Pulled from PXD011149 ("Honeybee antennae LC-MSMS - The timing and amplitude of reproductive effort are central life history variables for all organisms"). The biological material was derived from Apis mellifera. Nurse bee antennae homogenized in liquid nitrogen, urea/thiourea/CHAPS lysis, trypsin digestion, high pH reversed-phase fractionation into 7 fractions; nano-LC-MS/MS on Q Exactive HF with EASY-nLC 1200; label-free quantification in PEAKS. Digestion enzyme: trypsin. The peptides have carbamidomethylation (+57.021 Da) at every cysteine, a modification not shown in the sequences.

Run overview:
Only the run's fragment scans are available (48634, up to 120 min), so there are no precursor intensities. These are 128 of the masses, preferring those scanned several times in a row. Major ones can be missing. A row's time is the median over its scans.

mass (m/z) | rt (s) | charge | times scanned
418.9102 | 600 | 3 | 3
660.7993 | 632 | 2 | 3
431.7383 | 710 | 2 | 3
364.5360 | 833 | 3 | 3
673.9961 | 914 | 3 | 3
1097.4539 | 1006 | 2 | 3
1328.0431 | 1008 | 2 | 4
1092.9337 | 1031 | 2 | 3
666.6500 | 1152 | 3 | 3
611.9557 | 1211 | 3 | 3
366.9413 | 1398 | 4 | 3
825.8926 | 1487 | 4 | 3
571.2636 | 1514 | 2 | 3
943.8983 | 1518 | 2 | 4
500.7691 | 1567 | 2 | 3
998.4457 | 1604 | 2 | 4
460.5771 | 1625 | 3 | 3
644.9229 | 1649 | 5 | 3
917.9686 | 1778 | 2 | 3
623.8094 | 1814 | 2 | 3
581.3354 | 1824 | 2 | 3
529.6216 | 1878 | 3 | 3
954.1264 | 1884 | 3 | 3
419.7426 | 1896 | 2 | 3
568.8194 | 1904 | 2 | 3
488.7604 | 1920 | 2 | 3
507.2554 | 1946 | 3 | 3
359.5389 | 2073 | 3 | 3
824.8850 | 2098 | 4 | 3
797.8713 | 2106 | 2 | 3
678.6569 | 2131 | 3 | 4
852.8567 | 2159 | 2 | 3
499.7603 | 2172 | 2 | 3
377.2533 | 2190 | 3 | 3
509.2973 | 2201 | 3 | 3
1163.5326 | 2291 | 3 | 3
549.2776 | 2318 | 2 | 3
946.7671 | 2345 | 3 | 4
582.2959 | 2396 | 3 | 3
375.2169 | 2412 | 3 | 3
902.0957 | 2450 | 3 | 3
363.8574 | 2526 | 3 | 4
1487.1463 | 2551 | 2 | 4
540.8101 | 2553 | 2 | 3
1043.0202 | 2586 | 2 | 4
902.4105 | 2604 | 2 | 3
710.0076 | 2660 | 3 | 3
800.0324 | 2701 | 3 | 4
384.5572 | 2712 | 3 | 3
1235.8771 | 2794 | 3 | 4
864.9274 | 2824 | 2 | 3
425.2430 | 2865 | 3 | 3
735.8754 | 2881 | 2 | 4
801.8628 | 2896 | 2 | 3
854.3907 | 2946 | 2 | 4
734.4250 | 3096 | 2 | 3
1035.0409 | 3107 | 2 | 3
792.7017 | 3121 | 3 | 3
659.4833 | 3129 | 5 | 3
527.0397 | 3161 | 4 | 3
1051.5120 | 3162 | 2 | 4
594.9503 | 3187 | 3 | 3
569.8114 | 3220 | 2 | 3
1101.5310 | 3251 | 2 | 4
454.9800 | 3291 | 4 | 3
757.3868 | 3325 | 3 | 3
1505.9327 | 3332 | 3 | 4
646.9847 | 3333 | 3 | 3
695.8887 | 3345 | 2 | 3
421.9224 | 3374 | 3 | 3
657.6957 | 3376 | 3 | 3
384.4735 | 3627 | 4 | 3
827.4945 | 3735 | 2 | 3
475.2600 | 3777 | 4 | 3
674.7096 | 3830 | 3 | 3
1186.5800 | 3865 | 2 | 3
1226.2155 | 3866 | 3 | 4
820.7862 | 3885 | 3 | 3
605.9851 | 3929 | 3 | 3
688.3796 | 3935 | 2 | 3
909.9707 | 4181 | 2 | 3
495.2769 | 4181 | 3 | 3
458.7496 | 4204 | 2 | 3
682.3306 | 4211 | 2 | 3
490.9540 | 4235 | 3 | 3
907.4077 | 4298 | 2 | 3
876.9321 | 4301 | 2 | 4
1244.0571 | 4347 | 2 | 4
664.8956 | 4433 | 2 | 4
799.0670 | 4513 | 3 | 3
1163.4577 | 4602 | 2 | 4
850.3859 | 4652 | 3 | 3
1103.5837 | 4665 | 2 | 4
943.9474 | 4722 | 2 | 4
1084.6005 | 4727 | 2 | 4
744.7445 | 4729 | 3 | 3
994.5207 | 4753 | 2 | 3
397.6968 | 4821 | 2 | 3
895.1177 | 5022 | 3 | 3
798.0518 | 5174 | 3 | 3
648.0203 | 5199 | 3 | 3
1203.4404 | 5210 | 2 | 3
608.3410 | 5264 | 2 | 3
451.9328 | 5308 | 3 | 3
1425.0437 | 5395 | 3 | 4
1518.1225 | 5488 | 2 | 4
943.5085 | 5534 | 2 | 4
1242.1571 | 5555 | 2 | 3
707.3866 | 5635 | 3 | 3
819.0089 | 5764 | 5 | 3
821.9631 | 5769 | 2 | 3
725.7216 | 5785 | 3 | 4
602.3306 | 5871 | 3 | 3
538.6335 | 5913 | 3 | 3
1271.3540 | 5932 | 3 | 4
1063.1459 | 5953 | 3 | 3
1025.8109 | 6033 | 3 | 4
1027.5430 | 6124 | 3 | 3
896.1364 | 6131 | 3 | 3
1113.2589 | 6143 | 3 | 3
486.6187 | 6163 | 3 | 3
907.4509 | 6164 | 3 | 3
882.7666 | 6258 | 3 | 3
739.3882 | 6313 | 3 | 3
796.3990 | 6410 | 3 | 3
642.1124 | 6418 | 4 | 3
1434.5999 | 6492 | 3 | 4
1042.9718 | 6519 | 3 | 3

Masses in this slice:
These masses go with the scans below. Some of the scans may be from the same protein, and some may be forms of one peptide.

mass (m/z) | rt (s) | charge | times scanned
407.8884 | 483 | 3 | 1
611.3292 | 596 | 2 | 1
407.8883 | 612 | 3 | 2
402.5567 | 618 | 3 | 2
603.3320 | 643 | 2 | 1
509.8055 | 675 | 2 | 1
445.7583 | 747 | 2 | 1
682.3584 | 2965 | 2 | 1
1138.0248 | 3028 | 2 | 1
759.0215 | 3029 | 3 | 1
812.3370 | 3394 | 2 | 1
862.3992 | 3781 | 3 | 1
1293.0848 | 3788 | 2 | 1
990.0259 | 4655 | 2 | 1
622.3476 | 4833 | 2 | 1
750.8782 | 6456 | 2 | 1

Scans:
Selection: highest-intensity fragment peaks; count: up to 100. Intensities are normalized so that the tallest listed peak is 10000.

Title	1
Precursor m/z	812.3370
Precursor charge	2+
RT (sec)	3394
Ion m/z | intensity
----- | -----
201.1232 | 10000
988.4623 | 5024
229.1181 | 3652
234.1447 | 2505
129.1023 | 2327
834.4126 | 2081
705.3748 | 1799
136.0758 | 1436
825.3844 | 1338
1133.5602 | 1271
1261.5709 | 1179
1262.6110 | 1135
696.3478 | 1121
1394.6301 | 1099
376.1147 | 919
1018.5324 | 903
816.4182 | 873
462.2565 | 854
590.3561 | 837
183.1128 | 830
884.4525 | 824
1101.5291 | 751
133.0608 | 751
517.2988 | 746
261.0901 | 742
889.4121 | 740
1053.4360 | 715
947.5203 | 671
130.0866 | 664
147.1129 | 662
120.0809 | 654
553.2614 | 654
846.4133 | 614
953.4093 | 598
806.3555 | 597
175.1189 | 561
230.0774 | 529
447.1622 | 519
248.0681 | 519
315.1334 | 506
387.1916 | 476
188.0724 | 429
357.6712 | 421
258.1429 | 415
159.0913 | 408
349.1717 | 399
Interpreted peaks: {"Imm-Y": 136.0758, "y1": 175.1189, "a2": 248.0681, "y6": 696.3478, "y7": 825.3844, "y8": 988.4623, "y9": 1101.5291, "y10": 1261.5709}
Assignment: DCSCLYEYGMIGR (confidence 0.85)
Further peaks fit a co-eluting peptide: DIMEDAIEDKLDSK/2 at m/z 811.39, with y1 147.1129, b2 229.1181, y2 234.1447, y3 349.1717, y4 462.2565, y6 705.3748, y10 1133.5602, y11 1262.6110

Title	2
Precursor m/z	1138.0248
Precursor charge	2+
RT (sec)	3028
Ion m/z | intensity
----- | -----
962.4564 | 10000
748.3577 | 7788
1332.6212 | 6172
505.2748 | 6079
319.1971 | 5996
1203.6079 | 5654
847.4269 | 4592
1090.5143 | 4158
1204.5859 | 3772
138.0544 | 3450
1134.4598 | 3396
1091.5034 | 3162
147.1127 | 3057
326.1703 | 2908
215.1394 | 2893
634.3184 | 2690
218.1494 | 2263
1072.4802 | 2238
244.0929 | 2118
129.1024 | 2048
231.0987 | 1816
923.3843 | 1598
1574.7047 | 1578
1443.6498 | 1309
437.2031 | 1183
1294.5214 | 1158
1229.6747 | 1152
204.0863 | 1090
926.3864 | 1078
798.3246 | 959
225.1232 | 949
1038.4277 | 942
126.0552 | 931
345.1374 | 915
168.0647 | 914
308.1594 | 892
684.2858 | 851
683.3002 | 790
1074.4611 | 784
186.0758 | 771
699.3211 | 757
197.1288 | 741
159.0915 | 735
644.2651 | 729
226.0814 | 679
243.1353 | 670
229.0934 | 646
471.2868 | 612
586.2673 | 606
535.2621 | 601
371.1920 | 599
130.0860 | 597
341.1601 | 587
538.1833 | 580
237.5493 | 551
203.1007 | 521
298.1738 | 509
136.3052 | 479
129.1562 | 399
Interpreted peaks: {"y1-H2O": 129.1024, "y1-NH3": 130.0860, "y1": 147.1127, "Imm-W": 159.0915, "internal TE-CO": 203.1007, "a2": 215.1394, "y2": 218.1494, "b2-H2O": 225.1232, "internal EN-H2O": 226.0814, "internal NN": 229.0934, "internal TE": 231.0987, "b2": 243.1353, "internal EN": 244.0929, "y3": 319.1971, "b3-H2O": 326.1703, "internal TEN": 345.1374, "internal QEL": 371.1920, "y4": 505.2748, "y5": 634.3184, "b6-H2O": 683.3002, "b6-NH3": 684.2858, "y6": 748.3577, "b7-NH3": 798.3246, "y7": 847.4269, "b8-NH3": 926.3864, "y8": 962.4564, "y9": 1090.5143, "y10": 1203.6079}
Assignment: ELTENNNQELQDVNEWTAK (confidence 0.99)

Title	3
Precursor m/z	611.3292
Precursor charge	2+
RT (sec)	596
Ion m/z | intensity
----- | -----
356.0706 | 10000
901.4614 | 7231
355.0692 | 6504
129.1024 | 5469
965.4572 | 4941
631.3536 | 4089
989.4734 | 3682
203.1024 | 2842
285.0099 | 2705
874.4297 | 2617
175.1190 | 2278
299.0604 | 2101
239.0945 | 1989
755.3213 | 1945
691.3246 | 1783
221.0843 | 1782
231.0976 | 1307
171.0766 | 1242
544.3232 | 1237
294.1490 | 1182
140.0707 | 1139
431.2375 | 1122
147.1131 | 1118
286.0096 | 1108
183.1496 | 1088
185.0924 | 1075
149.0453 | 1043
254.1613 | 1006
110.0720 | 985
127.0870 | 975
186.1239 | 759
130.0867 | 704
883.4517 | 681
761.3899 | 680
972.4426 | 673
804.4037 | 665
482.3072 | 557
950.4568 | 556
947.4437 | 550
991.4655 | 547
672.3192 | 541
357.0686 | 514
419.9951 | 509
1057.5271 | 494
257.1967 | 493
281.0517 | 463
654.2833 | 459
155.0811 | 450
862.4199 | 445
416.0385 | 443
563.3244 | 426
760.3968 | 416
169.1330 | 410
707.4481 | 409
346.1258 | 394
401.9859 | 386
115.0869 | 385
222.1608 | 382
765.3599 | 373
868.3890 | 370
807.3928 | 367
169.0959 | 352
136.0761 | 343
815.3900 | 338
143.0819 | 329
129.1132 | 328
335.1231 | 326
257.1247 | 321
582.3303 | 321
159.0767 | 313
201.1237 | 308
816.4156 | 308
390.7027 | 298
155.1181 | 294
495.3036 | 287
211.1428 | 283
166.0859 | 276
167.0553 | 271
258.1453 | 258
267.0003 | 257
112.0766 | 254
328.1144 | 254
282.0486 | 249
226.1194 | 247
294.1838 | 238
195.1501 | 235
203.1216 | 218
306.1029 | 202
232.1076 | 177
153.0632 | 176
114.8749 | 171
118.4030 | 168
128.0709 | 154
Interpreted peaks: {"y1-H2O": 129.1024, "y1-NH3": 130.0867, "y1": 147.1131, "b2": 257.1967, "y2": 294.1490, "y6": 654.2833, "y7-CH4SO": 691.3246, "y7": 755.3213, "y9-CH4SO": 901.4614, "y9-H2O": 947.4437, "y9": 965.4572, "b10-H2O": 1057.5271}
Assignment: KKPLTGSTDM[Oxidation]K (confidence 0.90)

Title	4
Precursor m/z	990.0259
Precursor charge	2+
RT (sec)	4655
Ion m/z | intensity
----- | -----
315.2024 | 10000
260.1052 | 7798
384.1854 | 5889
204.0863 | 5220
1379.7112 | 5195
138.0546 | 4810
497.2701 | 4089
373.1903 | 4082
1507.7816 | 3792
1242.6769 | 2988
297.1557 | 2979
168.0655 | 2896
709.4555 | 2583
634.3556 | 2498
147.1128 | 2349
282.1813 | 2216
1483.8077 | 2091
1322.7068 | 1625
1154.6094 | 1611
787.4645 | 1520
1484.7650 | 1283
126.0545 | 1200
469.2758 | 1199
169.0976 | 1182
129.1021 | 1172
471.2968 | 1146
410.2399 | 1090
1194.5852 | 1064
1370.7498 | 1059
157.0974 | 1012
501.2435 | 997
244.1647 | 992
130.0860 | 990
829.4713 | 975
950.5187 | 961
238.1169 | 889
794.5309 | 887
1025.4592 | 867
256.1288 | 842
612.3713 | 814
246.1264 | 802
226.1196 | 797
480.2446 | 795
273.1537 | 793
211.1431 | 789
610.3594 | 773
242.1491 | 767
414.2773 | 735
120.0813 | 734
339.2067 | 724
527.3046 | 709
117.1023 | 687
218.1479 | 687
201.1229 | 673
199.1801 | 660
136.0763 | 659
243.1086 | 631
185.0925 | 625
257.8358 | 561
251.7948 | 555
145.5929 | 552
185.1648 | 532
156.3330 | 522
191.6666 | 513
Interpreted peaks: {"Imm-F": 120.0813, "y1-H2O": 129.1021, "y1-NH3": 130.0860, "Imm-Y": 136.0763, "y1": 147.1128, "internal AGP": 226.1196, "b2": 260.1052, "internal AGPA": 297.1557, "b3": 373.1903, "y5-NH3": 612.3713, "y7": 787.4645, "y8": 950.5187, "y10": 1154.6094, "y12": 1322.7068, "y13": 1379.7112, "y15": 1507.7816}
Assignment: VCIVGAGPAGFYSAQQLLK (confidence 0.99)
Further peaks fit a co-eluting peptide: SPAQILQWQVLSNTVPAK/2 at m/z 990.55, with b2 185.0925, y2 218.1479, b3 256.1288, y3 315.2024, b4 384.1854, b5 497.2701, y8 829.4713, y11 1242.6769

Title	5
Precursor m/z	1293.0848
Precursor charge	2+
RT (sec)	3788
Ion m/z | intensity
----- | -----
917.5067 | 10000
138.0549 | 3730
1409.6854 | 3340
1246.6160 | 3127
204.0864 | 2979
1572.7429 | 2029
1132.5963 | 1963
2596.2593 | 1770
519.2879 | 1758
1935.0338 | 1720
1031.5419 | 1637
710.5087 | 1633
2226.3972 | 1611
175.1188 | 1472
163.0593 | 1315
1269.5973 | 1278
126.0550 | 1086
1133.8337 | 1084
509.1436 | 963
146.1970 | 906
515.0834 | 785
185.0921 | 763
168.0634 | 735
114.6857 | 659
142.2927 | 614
Interpreted peaks: {"y1": 175.1188, "b2": 185.0921, "y5": 519.2879, "y9": 917.5067, "y10": 1031.5419, "y11": 1132.5963, "y12": 1246.6160, "y13": 1409.6854, "y14": 1572.7429}
Assignment: SPTFTSNDYYYNTNPTSLSSGLR (confidence 0.90)

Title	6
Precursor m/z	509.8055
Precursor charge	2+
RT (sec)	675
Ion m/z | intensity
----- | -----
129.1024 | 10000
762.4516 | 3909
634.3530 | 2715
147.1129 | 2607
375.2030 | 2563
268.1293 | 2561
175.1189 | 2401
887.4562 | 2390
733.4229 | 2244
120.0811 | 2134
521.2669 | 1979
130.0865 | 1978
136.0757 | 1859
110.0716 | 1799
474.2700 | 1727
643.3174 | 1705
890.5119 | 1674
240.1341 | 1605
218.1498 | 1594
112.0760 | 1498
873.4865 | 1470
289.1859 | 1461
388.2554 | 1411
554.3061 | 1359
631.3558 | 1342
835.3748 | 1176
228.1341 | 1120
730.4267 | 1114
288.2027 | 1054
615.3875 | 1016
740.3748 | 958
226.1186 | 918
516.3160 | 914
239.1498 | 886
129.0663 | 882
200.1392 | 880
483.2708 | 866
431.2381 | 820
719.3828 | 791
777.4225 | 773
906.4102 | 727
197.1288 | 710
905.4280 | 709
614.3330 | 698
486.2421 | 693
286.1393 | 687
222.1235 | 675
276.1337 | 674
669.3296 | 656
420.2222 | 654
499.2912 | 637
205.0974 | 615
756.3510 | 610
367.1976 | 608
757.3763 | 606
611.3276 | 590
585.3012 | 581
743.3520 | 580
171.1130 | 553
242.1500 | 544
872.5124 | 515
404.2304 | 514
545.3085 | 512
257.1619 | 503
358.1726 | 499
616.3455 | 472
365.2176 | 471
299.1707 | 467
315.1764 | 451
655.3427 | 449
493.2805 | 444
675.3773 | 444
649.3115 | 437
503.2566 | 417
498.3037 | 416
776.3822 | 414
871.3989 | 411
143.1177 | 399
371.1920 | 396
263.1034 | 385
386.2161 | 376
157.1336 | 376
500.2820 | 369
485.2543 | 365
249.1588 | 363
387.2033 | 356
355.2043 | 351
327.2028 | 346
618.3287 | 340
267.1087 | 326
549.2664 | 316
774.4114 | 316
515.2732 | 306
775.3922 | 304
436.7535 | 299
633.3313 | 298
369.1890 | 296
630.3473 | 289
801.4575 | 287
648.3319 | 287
Interpreted peaks: {"Imm-F": 120.0811, "y1-H2O": 129.1024, "y1-NH3": 130.0865, "y1": 147.1129, "y2-H2O": 200.1392, "y2": 218.1498, "b2-H2O": 239.1498, "b2-NH3": 240.1341, "b2": 257.1619, "y3": 289.1859, "internal QVA": 299.1707, "internal VQV": 327.2028, "internal QFV": 375.2030, "b3-H2O": 386.2161, "b3-NH3": 387.2033, "y4": 388.2554, "b3": 404.2304, "b8(2+)": 436.7535, "internal FVQV": 474.2700, "y5-NH3": 499.2912, "y5": 516.3160, "b5-NH3": 614.3330, "y6": 615.3875, "b5": 631.3558, "b6": 730.4267, "y7": 762.4516, "b7": 801.4575, "y8-NH3": 873.4865, "y8": 890.5119}
Assignment: KQFVQVAAK (confidence 0.99)
Further peaks fit a co-eluting peptide: LAGENMTGAR/2 at m/z 510.25, with y1 175.1189, b3 242.1500, b4 371.1920, y6 649.3115, y8 835.3748, y9 906.4102

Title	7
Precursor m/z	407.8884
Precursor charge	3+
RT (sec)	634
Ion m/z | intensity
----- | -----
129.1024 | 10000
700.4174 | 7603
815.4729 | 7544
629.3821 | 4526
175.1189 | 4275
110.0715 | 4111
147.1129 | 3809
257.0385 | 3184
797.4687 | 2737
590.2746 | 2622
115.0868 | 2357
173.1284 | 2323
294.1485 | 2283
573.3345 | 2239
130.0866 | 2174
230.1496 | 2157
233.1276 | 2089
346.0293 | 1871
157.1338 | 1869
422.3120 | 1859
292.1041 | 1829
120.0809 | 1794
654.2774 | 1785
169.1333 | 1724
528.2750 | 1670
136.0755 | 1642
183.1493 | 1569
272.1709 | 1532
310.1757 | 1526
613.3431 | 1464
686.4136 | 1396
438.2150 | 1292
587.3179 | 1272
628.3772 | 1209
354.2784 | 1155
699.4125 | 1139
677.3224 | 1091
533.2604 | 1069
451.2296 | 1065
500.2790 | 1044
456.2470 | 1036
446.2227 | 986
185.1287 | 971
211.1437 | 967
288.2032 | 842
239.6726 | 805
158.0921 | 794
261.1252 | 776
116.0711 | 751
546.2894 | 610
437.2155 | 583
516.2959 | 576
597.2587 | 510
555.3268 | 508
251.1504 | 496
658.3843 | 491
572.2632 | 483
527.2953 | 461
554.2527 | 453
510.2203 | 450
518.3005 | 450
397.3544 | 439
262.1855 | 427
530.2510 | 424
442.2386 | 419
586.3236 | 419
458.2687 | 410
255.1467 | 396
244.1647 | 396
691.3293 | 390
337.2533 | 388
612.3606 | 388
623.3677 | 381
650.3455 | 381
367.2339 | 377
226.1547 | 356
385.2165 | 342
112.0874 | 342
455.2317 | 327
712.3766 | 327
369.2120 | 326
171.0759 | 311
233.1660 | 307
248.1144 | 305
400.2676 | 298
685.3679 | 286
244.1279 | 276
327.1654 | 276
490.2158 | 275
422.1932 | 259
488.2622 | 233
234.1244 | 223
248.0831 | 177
The same neutral mass as scan 3, at another charge. Shared peaks include that scan's y1, y2 and y6.
Interpreted peaks: {"b2(2+)": 129.1024, "y1-NH3": 130.0866, "y1": 147.1129, "y2-CH4SO": 230.1496, "y2": 294.1485, "y4-CH4SO": 446.2227, "b9-NH3(2+)": 456.2470, "y4": 510.2203, "y5-CH4SO": 533.2604, "y6-CH4SO": 590.2746, "y5": 597.2587, "y6": 654.2774, "y7-CH4SO": 691.3293}
Assignment: KKPLTGSTDM[Oxidation]K (confidence 0.99)

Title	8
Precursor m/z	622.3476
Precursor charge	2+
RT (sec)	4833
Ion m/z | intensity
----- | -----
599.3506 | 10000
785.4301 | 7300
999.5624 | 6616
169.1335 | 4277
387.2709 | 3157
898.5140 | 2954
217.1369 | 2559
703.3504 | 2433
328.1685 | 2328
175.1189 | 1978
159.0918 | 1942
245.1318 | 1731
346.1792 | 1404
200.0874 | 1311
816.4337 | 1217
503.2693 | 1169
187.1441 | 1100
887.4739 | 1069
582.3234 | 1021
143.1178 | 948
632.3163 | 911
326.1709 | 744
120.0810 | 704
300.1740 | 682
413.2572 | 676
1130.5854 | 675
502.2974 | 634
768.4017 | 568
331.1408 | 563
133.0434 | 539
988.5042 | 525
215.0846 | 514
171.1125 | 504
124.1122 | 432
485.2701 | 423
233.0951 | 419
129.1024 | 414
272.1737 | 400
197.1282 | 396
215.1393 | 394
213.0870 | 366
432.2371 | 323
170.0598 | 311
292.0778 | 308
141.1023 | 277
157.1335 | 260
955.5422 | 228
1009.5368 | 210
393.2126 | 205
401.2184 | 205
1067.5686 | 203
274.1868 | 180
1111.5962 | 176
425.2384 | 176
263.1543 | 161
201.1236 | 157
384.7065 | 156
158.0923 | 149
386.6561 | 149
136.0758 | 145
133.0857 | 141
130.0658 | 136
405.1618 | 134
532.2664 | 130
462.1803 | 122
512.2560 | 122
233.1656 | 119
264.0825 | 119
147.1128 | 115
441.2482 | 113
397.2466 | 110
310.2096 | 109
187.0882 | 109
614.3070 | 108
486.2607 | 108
Interpreted peaks: {"y1-NH3": 158.0923, "Imm-W": 159.0918, "y1": 175.1189, "internal TL-CO": 187.1441, "internal TL-H2O": 197.1282, "internal PD": 213.0870, "internal MT-H2O": 215.0846, "internal TL": 215.1393, "a2": 217.1369, "internal MT": 233.0951, "b2": 245.1318, "y2": 274.1868, "internal PDI": 326.1709, "b3-H2O": 328.1685, "b3": 346.1792, "y6-NH3(2+)": 384.7065, "y3": 387.2709, "internal TLW": 401.2184, "internal PDIV": 425.2384, "b4-H2O": 441.2482, "y4-NH3": 485.2701, "y4": 502.2974, "y5-NH3": 582.3234, "y5": 599.3506, "y6-NH3": 768.4017, "y6": 785.4301, "y7": 898.5140, "y8": 999.5624}
Assignment: LMTLWPDIVR (confidence 0.85) / LMTIWPDIVR (confidence 0.10)
The I/L forms fit the peaks equally well.
Further peaks fit a co-eluting peptide: AVCMLSNTTAIAEAWAR/3 at m/z 622.31, with b2 171.1125, b3 331.1408, y3 432.2371, b4 462.1803, y4 503.2693, y5 632.3163, y6 703.3504, y7 816.4337, y8 887.4739

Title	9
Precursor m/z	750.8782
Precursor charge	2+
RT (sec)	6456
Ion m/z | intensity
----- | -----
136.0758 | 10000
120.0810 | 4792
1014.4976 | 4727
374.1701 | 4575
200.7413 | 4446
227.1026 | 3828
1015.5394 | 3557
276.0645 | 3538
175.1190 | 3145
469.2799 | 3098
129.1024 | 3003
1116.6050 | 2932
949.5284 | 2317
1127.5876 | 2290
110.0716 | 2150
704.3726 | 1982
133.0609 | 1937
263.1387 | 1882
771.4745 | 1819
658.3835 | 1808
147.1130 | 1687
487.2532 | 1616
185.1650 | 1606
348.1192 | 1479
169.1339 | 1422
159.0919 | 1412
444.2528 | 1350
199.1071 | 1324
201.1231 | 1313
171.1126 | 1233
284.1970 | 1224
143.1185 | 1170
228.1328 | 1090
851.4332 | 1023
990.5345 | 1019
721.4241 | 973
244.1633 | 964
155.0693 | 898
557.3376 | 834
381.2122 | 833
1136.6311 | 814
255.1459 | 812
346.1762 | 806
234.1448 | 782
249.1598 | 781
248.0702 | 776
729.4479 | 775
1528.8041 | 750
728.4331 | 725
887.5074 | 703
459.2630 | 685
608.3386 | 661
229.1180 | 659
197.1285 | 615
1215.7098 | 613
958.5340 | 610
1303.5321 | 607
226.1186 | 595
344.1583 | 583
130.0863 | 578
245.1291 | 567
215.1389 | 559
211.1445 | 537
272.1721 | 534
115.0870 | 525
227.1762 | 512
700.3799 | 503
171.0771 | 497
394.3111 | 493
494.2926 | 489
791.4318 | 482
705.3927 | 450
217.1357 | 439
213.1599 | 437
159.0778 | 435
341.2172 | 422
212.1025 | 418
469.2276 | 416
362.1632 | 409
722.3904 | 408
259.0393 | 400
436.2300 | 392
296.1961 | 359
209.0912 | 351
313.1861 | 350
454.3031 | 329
Interpreted peaks: {"Imm-F": 120.0810, "y1-H2O": 129.1024, "y1-NH3": 130.0863, "Imm-Y": 136.0758, "y1": 147.1130, "y2": 234.1448, "a2": 248.0702, "b2": 276.0645, "internal ILN": 341.2172, "y3": 381.2122, "internal ILNL": 454.3031, "y4": 494.2926, "y5": 608.3386, "y6": 721.4241, "y8": 949.5284}
Assignment: DCYIDILNLFSK (confidence 0.90)

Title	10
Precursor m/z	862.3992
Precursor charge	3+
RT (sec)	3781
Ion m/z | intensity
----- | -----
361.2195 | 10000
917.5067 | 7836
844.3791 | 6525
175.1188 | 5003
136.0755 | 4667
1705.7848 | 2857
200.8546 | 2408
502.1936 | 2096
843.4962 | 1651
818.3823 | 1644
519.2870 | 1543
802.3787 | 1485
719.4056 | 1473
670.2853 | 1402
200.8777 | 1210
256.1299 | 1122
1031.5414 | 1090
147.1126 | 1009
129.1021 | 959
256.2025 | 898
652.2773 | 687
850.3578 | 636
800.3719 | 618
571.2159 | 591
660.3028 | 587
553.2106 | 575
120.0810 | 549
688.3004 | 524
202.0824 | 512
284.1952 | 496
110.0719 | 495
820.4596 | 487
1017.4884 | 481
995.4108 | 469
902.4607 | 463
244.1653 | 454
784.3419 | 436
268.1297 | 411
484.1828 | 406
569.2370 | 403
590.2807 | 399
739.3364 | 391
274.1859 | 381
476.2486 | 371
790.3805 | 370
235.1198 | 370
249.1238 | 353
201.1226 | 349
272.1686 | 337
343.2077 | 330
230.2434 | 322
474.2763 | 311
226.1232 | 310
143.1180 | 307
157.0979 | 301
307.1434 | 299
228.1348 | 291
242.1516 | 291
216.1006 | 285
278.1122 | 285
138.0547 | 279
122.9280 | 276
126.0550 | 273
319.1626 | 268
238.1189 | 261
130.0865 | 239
Same neutral mass as scan 5, in a different charge state and at about the same time. Shared peaks include scan 5's y1, y5, y9 and y10.
Interpreted peaks: {"Imm-F": 120.0810, "Imm-Y": 136.0755, "a2": 157.0979, "y1": 175.1188, "b3-H2O": 268.1297, "y5": 519.2870, "y7": 719.4056, "y8": 820.4596, "b8": 850.3578, "y9": 917.5067, "b9-H2O": 995.4108, "y10": 1031.5414}
Assignment: SPTFTSNDYYYNTNPTSLSSGLR (confidence 0.90)

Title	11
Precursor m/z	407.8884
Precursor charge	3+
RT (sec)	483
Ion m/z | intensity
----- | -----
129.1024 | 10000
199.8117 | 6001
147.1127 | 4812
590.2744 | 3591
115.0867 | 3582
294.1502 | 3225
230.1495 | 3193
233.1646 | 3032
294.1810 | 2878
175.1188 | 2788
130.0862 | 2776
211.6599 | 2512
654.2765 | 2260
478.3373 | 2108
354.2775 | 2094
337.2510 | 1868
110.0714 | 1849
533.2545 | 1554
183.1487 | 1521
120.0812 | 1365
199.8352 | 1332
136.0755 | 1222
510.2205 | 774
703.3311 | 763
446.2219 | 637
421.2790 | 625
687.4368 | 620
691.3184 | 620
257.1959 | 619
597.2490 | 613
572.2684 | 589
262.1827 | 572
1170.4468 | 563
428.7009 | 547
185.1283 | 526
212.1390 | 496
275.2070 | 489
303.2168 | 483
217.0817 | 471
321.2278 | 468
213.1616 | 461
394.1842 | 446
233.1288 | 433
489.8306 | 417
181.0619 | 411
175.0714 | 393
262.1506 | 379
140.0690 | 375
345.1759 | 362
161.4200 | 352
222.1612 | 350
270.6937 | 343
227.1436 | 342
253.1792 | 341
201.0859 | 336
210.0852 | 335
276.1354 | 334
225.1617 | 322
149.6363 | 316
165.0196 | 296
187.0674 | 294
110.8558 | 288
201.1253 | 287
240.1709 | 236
The same precursor as scan 7, but 3 min earlier. The peaks in common include scan 7's b2(2+), y1, y2, y4, y5 and y6.
Interpreted peaks: {"b2(2+)": 129.1024, "y1-NH3": 130.0862, "y1": 147.1127, "b4-H2O(2+)": 225.1617, "y2-CH4SO": 230.1495, "b2-NH3": 240.1709, "b2": 257.1959, "y2-H2O": 276.1354, "y2": 294.1502, "y3-CH4SO": 345.1759, "y4-CH4SO": 446.2219, "y4": 510.2205, "y5-CH4SO": 533.2545, "y6-CH4SO": 590.2744, "y5": 597.2490, "y6": 654.2765}
Assignment: KKPLTGSTDM[Oxidation]K (confidence 0.99)

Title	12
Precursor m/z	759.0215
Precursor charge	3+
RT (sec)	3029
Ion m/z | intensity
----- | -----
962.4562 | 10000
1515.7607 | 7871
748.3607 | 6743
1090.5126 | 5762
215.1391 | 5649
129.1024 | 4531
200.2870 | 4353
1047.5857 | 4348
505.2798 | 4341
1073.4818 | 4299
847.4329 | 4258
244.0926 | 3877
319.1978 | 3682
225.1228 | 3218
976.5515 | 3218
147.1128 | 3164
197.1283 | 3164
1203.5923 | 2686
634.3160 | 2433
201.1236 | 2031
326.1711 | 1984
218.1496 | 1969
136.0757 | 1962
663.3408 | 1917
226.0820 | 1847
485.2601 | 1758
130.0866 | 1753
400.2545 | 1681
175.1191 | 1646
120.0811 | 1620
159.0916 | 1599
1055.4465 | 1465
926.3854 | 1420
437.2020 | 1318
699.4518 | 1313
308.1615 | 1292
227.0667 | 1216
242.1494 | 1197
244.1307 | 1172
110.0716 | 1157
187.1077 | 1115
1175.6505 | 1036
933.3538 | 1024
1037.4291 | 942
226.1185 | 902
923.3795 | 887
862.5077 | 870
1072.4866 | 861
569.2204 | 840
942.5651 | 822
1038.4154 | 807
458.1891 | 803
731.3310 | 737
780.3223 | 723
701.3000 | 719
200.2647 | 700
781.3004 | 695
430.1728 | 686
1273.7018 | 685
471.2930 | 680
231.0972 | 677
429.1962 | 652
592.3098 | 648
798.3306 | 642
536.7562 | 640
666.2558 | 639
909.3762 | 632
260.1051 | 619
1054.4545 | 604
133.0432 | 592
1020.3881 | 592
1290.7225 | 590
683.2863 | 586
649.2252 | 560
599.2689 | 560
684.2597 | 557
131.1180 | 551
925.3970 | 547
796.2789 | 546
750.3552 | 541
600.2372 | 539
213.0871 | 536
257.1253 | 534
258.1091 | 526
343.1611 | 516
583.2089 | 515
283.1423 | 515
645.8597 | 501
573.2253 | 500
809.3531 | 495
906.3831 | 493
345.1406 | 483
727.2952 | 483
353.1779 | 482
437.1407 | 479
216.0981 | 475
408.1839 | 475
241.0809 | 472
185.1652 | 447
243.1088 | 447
Same neutral mass as scan 2, at another charge and at about the same time. Recurring here: scan 2's y3, y4, y5, y6, y7, y8, y9 and y10.
Interpreted peaks: {"y1-H2O": 129.1024, "y1-NH3": 130.0866, "y1": 147.1128, "Imm-W": 159.0916, "y2-NH3": 201.1236, "internal TE-H2O": 213.0871, "a2": 215.1391, "internal EN-CO": 216.0981, "y2": 218.1496, "b2-H2O": 225.1228, "internal EN-H2O": 226.0820, "internal TE": 231.0972, "internal LQ": 242.1494, "internal NQ": 243.1088, "internal EN": 244.0926, "internal QE": 258.1091, "y3": 319.1978, "b3-H2O": 326.1711, "internal QDV": 343.1611, "internal TEN": 345.1406, "internal NEW": 430.1728, "internal DVNE": 458.1891, "y4": 505.2798, "y9-H2O(2+)": 536.7562, "y5": 634.3160, "b6": 701.3000, "y6-NH3": 731.3310, "y6": 748.3607, "b7-NH3": 798.3306, "y7": 847.4329, "b8-H2O": 925.3970, "b8-NH3": 926.3854, "y8": 962.4562, "b9-H2O": 1054.4545, "y9-NH3": 1073.4818, "y9": 1090.5126, "y10": 1203.5923}
Assignment: ELTENNNQELQDVNEWTAK (confidence 0.99)
Further peaks fit a co-eluting peptide: DIDKANYIIQGLR/2 at m/z 759.92, with y1 175.1191, y6 699.4518, y7 862.5077, y8 976.5515, y9 1047.5857, y11 1290.7225

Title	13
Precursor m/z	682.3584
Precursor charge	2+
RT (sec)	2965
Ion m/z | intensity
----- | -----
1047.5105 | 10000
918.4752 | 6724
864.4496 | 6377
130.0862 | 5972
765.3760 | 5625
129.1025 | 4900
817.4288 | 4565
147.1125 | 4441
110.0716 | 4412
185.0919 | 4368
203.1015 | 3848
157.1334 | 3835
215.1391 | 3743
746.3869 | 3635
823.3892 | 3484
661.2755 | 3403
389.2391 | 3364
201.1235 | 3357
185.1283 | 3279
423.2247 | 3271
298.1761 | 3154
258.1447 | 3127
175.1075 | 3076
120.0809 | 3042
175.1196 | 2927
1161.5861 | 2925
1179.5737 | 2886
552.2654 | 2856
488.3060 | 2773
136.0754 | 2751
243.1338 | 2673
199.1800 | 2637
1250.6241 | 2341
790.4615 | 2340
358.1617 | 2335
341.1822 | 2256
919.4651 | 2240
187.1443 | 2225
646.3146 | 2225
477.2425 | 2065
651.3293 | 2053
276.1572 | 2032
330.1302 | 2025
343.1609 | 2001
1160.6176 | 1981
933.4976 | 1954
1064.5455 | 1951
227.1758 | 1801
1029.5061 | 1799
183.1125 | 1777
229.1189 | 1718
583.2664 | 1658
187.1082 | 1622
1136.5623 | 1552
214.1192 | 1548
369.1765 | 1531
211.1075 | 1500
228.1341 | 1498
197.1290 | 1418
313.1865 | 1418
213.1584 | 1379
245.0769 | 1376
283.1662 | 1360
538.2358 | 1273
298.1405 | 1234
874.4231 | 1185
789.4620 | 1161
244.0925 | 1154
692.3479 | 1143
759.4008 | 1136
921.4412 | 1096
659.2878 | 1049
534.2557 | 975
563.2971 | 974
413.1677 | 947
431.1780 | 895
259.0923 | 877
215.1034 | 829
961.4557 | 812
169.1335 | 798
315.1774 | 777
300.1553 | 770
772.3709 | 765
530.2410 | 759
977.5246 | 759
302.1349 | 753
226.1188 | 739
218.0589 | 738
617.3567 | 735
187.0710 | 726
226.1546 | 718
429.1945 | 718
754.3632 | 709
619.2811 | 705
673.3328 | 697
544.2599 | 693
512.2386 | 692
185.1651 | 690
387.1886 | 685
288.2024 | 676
Interpreted peaks: {"Imm-F": 120.0809, "y1-H2O": 129.1025, "y1-NH3": 130.0862, "y1": 147.1125, "a2": 157.1334, "b2": 185.1283, "y2-H2O": 258.1447, "y2": 276.1572, "b3": 300.1553, "internal VNV": 313.1865, "internal NVE": 343.1609, "b4-H2O": 369.1765, "b4": 387.1886, "y3": 423.2247, "y4-H2O": 534.2557, "y4": 552.2654, "y5": 651.3293, "y6": 765.3760, "y7": 864.4496, "y8": 977.5246, "y9": 1064.5455, "y10-H2O": 1161.5861, "y10": 1179.5737, "y11": 1250.6241}
Assignment: IADSLVNVEFEK (confidence 0.99)

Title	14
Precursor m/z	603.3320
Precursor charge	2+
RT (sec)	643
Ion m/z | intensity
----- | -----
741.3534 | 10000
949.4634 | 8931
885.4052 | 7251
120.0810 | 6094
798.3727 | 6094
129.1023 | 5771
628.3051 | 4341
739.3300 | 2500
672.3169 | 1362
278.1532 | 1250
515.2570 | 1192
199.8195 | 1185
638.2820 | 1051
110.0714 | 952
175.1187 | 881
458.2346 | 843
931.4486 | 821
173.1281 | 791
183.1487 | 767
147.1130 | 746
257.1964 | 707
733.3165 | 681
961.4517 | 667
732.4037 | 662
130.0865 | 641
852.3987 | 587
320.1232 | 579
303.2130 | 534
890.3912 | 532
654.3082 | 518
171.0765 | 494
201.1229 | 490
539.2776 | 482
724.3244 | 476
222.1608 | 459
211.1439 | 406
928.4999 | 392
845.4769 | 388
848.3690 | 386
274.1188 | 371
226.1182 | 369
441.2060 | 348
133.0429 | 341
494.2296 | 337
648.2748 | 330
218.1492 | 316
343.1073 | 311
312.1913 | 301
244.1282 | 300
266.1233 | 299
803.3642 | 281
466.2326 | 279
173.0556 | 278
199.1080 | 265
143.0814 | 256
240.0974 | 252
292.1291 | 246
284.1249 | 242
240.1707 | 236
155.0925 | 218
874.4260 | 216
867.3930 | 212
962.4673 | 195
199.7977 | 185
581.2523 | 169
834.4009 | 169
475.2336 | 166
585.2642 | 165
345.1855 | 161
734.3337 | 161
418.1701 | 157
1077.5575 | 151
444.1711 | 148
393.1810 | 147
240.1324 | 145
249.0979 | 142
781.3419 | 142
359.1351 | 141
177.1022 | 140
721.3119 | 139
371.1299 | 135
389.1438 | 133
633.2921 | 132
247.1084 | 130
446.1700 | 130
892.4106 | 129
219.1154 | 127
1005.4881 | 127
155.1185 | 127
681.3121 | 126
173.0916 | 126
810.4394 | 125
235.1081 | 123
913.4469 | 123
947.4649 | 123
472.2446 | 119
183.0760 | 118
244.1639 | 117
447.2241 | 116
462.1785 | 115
Against scan 7, this peptide measures about 15.99 Da lighter. Shared peaks include scan 7's y1. Moved by the same mass: scan 7's y2 to 278.1532, y4 to 494.2296, y5 to 581.2523, y6 to 638.2820.
Interpreted peaks: {"y1-H2O": 129.1023, "y1-NH3": 130.0865, "y1": 147.1130, "b2-NH3": 240.1707, "b2": 257.1964, "y2": 278.1532, "internal PLT": 312.1913, "y3": 393.1810, "y9-H2O(2+)": 466.2326, "y9(2+)": 475.2336, "y4": 494.2296, "y10(2+)": 539.2776, "y5": 581.2523, "y6": 638.2820, "y7-H2O": 721.3119, "y7": 739.3300, "y8-H2O": 834.4009, "y8": 852.3987, "b9": 928.4999, "y9-H2O": 931.4486, "y9": 949.4634, "y10": 1077.5575}
Assignment: KKPLTGSTDMK (confidence 0.99)

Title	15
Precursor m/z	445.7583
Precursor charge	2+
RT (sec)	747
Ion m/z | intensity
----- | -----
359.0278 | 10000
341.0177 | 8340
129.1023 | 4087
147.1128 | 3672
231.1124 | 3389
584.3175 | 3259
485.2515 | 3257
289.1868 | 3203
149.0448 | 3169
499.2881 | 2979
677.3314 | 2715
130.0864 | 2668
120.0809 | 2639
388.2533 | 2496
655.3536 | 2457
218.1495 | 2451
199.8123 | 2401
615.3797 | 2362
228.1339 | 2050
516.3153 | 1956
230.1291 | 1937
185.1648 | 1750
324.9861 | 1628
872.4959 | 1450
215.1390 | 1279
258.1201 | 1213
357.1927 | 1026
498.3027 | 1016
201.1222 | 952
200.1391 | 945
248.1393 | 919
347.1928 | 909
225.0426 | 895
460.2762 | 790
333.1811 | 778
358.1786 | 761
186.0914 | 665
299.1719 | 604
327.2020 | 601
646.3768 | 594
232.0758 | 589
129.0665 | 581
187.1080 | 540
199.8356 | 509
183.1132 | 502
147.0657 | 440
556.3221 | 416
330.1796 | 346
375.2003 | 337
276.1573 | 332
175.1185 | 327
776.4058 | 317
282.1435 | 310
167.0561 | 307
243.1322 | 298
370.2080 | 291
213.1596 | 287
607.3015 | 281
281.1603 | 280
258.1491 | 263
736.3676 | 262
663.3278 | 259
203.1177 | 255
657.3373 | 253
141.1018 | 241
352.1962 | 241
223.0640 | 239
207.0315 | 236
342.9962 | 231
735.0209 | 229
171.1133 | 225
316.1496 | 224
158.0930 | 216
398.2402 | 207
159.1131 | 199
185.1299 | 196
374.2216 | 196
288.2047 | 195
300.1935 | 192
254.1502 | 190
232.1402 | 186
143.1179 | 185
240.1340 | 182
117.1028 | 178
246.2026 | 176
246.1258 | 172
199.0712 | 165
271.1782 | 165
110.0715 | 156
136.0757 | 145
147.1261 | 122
Relative to scan 6, this peptide measures about 128.09 Da lighter. Recurring here: scan 6's y1, y2, y3, y4, y5 and y6.
Interpreted peaks: {"Imm-F": 120.0809, "y1-H2O": 129.1023, "y1-NH3": 130.0864, "y1": 147.1128, "y2-H2O": 200.1391, "y2-NH3": 201.1222, "y2": 218.1495, "a2": 248.1393, "b2-H2O": 258.1201, "y3-H2O": 271.1782, "y3": 289.1868, "internal QVA": 299.1719, "internal VQV": 327.2020, "b3-H2O": 357.1927, "b3-NH3": 358.1786, "internal QVAA": 370.2080, "b3": 375.2003, "y4": 388.2533, "internal VQVA": 398.2402, "b4-H2O": 485.2515, "y5-NH3": 499.2881, "y5": 516.3153, "b5-H2O": 584.3175, "y6": 615.3797, "b6-H2O": 655.3536}
Assignment: QFVQVAAK (confidence 0.99)

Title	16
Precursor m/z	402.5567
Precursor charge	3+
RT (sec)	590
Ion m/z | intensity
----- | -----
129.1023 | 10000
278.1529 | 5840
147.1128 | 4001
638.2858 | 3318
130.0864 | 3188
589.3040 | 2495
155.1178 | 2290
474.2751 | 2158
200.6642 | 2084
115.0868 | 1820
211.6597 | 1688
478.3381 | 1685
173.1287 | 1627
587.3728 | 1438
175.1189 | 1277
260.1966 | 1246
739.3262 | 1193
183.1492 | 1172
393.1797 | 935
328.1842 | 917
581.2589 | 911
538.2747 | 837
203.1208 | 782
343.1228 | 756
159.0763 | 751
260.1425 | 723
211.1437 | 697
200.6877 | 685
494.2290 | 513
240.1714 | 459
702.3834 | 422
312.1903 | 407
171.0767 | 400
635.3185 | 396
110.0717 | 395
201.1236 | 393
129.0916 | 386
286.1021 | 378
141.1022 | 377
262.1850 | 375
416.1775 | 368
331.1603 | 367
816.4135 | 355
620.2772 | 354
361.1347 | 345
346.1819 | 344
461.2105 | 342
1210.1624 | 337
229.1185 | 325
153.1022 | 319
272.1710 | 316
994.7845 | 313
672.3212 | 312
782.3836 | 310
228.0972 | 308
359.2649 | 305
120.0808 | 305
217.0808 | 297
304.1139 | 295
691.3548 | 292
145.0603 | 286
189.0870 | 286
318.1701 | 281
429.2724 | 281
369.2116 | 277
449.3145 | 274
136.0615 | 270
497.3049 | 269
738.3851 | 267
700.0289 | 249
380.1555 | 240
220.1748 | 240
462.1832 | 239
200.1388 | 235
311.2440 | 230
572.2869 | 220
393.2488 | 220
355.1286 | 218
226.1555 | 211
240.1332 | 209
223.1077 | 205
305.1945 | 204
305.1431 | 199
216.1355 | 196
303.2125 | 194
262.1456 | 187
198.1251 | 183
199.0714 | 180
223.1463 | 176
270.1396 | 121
Same neutral mass as scan 14, in a different charge state. Recurring here: that scan's y1, y2, y3, y4, y5, y6 and y7.
Interpreted peaks: {"b2(2+)": 129.1023, "y1-NH3": 130.0864, "internal GS": 145.0603, "y1": 147.1128, "internal TG": 159.0763, "internal ST-H2O": 171.0767, "internal PL-CO": 183.1492, "internal ST": 189.0870, "internal TD-H2O": 199.0714, "internal PL": 211.1437, "internal TD": 217.0808, "internal KP": 226.1555, "b2-NH3": 240.1714, "y2-H2O": 260.1425, "y2": 278.1529, "internal STD-H2O": 286.1021, "internal STD": 304.1139, "internal PLT": 312.1903, "internal GSTD": 361.1347, "internal PLTG": 369.2116, "y3": 393.1797, "y4": 494.2290, "y5": 581.2589, "y6": 638.2858, "y7": 739.3262}
Assignment: KKPLTGSTDMK (confidence 0.99)

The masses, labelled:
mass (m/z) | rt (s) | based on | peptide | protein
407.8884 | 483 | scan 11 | KKPLTGSTDM[Oxidation]K | Apolipophorins (A0A7M7SQ18)
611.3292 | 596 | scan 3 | KKPLTGSTDM[Oxidation]K | Apolipophorins (A0A7M7SQ18)
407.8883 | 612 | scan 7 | KKPLTGSTDM[Oxidation]K | Apolipophorins (A0A7M7SQ18)
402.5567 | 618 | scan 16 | KKPLTGSTDMK | Apolipophorins (A0A7M7SQ18)
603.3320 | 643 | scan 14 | KKPLTGSTDMK | Apolipophorins (A0A7M7SQ18)
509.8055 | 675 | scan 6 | KQFVQVAAK | Apolipophorins (A0A7M7SQ18)
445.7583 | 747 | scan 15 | QFVQVAAK | Apolipophorins (A0A7M7SQ18)
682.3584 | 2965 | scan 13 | IADSLVNVEFEK | Apolipophorins (A0A7M7SQ18)
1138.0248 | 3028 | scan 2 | ELTENNNQELQDVNEWTAK | Farnesyl pyrophosphate synthase (A0A7M7MSP5)
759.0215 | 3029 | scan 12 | ELTENNNQELQDVNEWTAK | Farnesyl pyrophosphate synthase (A0A7M7MSP5)
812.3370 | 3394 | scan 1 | DCSCLYEYGMIGR | Apolipophorins (A0A7M7SQ18)
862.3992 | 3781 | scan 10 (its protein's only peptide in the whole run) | SPTFTSNDYYYNTNPTSLSSGLR | Uncharacterized protein LOC727578 isoform X1 (A0A7M7G0K4) (rests on one peptide)
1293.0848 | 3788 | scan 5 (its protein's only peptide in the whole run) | SPTFTSNDYYYNTNPTSLSSGLR | Uncharacterized protein LOC727578 isoform X1 (A0A7M7G0K4) (rests on one peptide)
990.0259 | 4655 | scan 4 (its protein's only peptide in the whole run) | VCIVGAGPAGFYSAQQLLK | NADPH:adrenodoxin oxidoreductase, mitochondrial (A0A7M7MGB9) (rests on one peptide)
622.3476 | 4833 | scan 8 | LMTLWPDIVR | Farnesyl pyrophosphate synthase (A0A7M7MSP5)
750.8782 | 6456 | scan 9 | DCYIDILNLFSK | Farnesyl pyrophosphate synthase (A0A7M7MSP5)

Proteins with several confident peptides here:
- Scans 1, 3, 6, 7, 11, 13, 14, 15 and 16: 5 peptides of Apolipophorins (LOC408961, A0A7M7SQ18). These scans cover residues 3280-3290, 3327-3335 and 3337-3361 of its 3382 residues.
- Scans 2, 8, 9 and 12: 3 peptides of Farnesyl pyrophosphate synthase (551189, A0A7M7MSP5). These scans cover residues 76-104 and 206-217 of its 413 residues.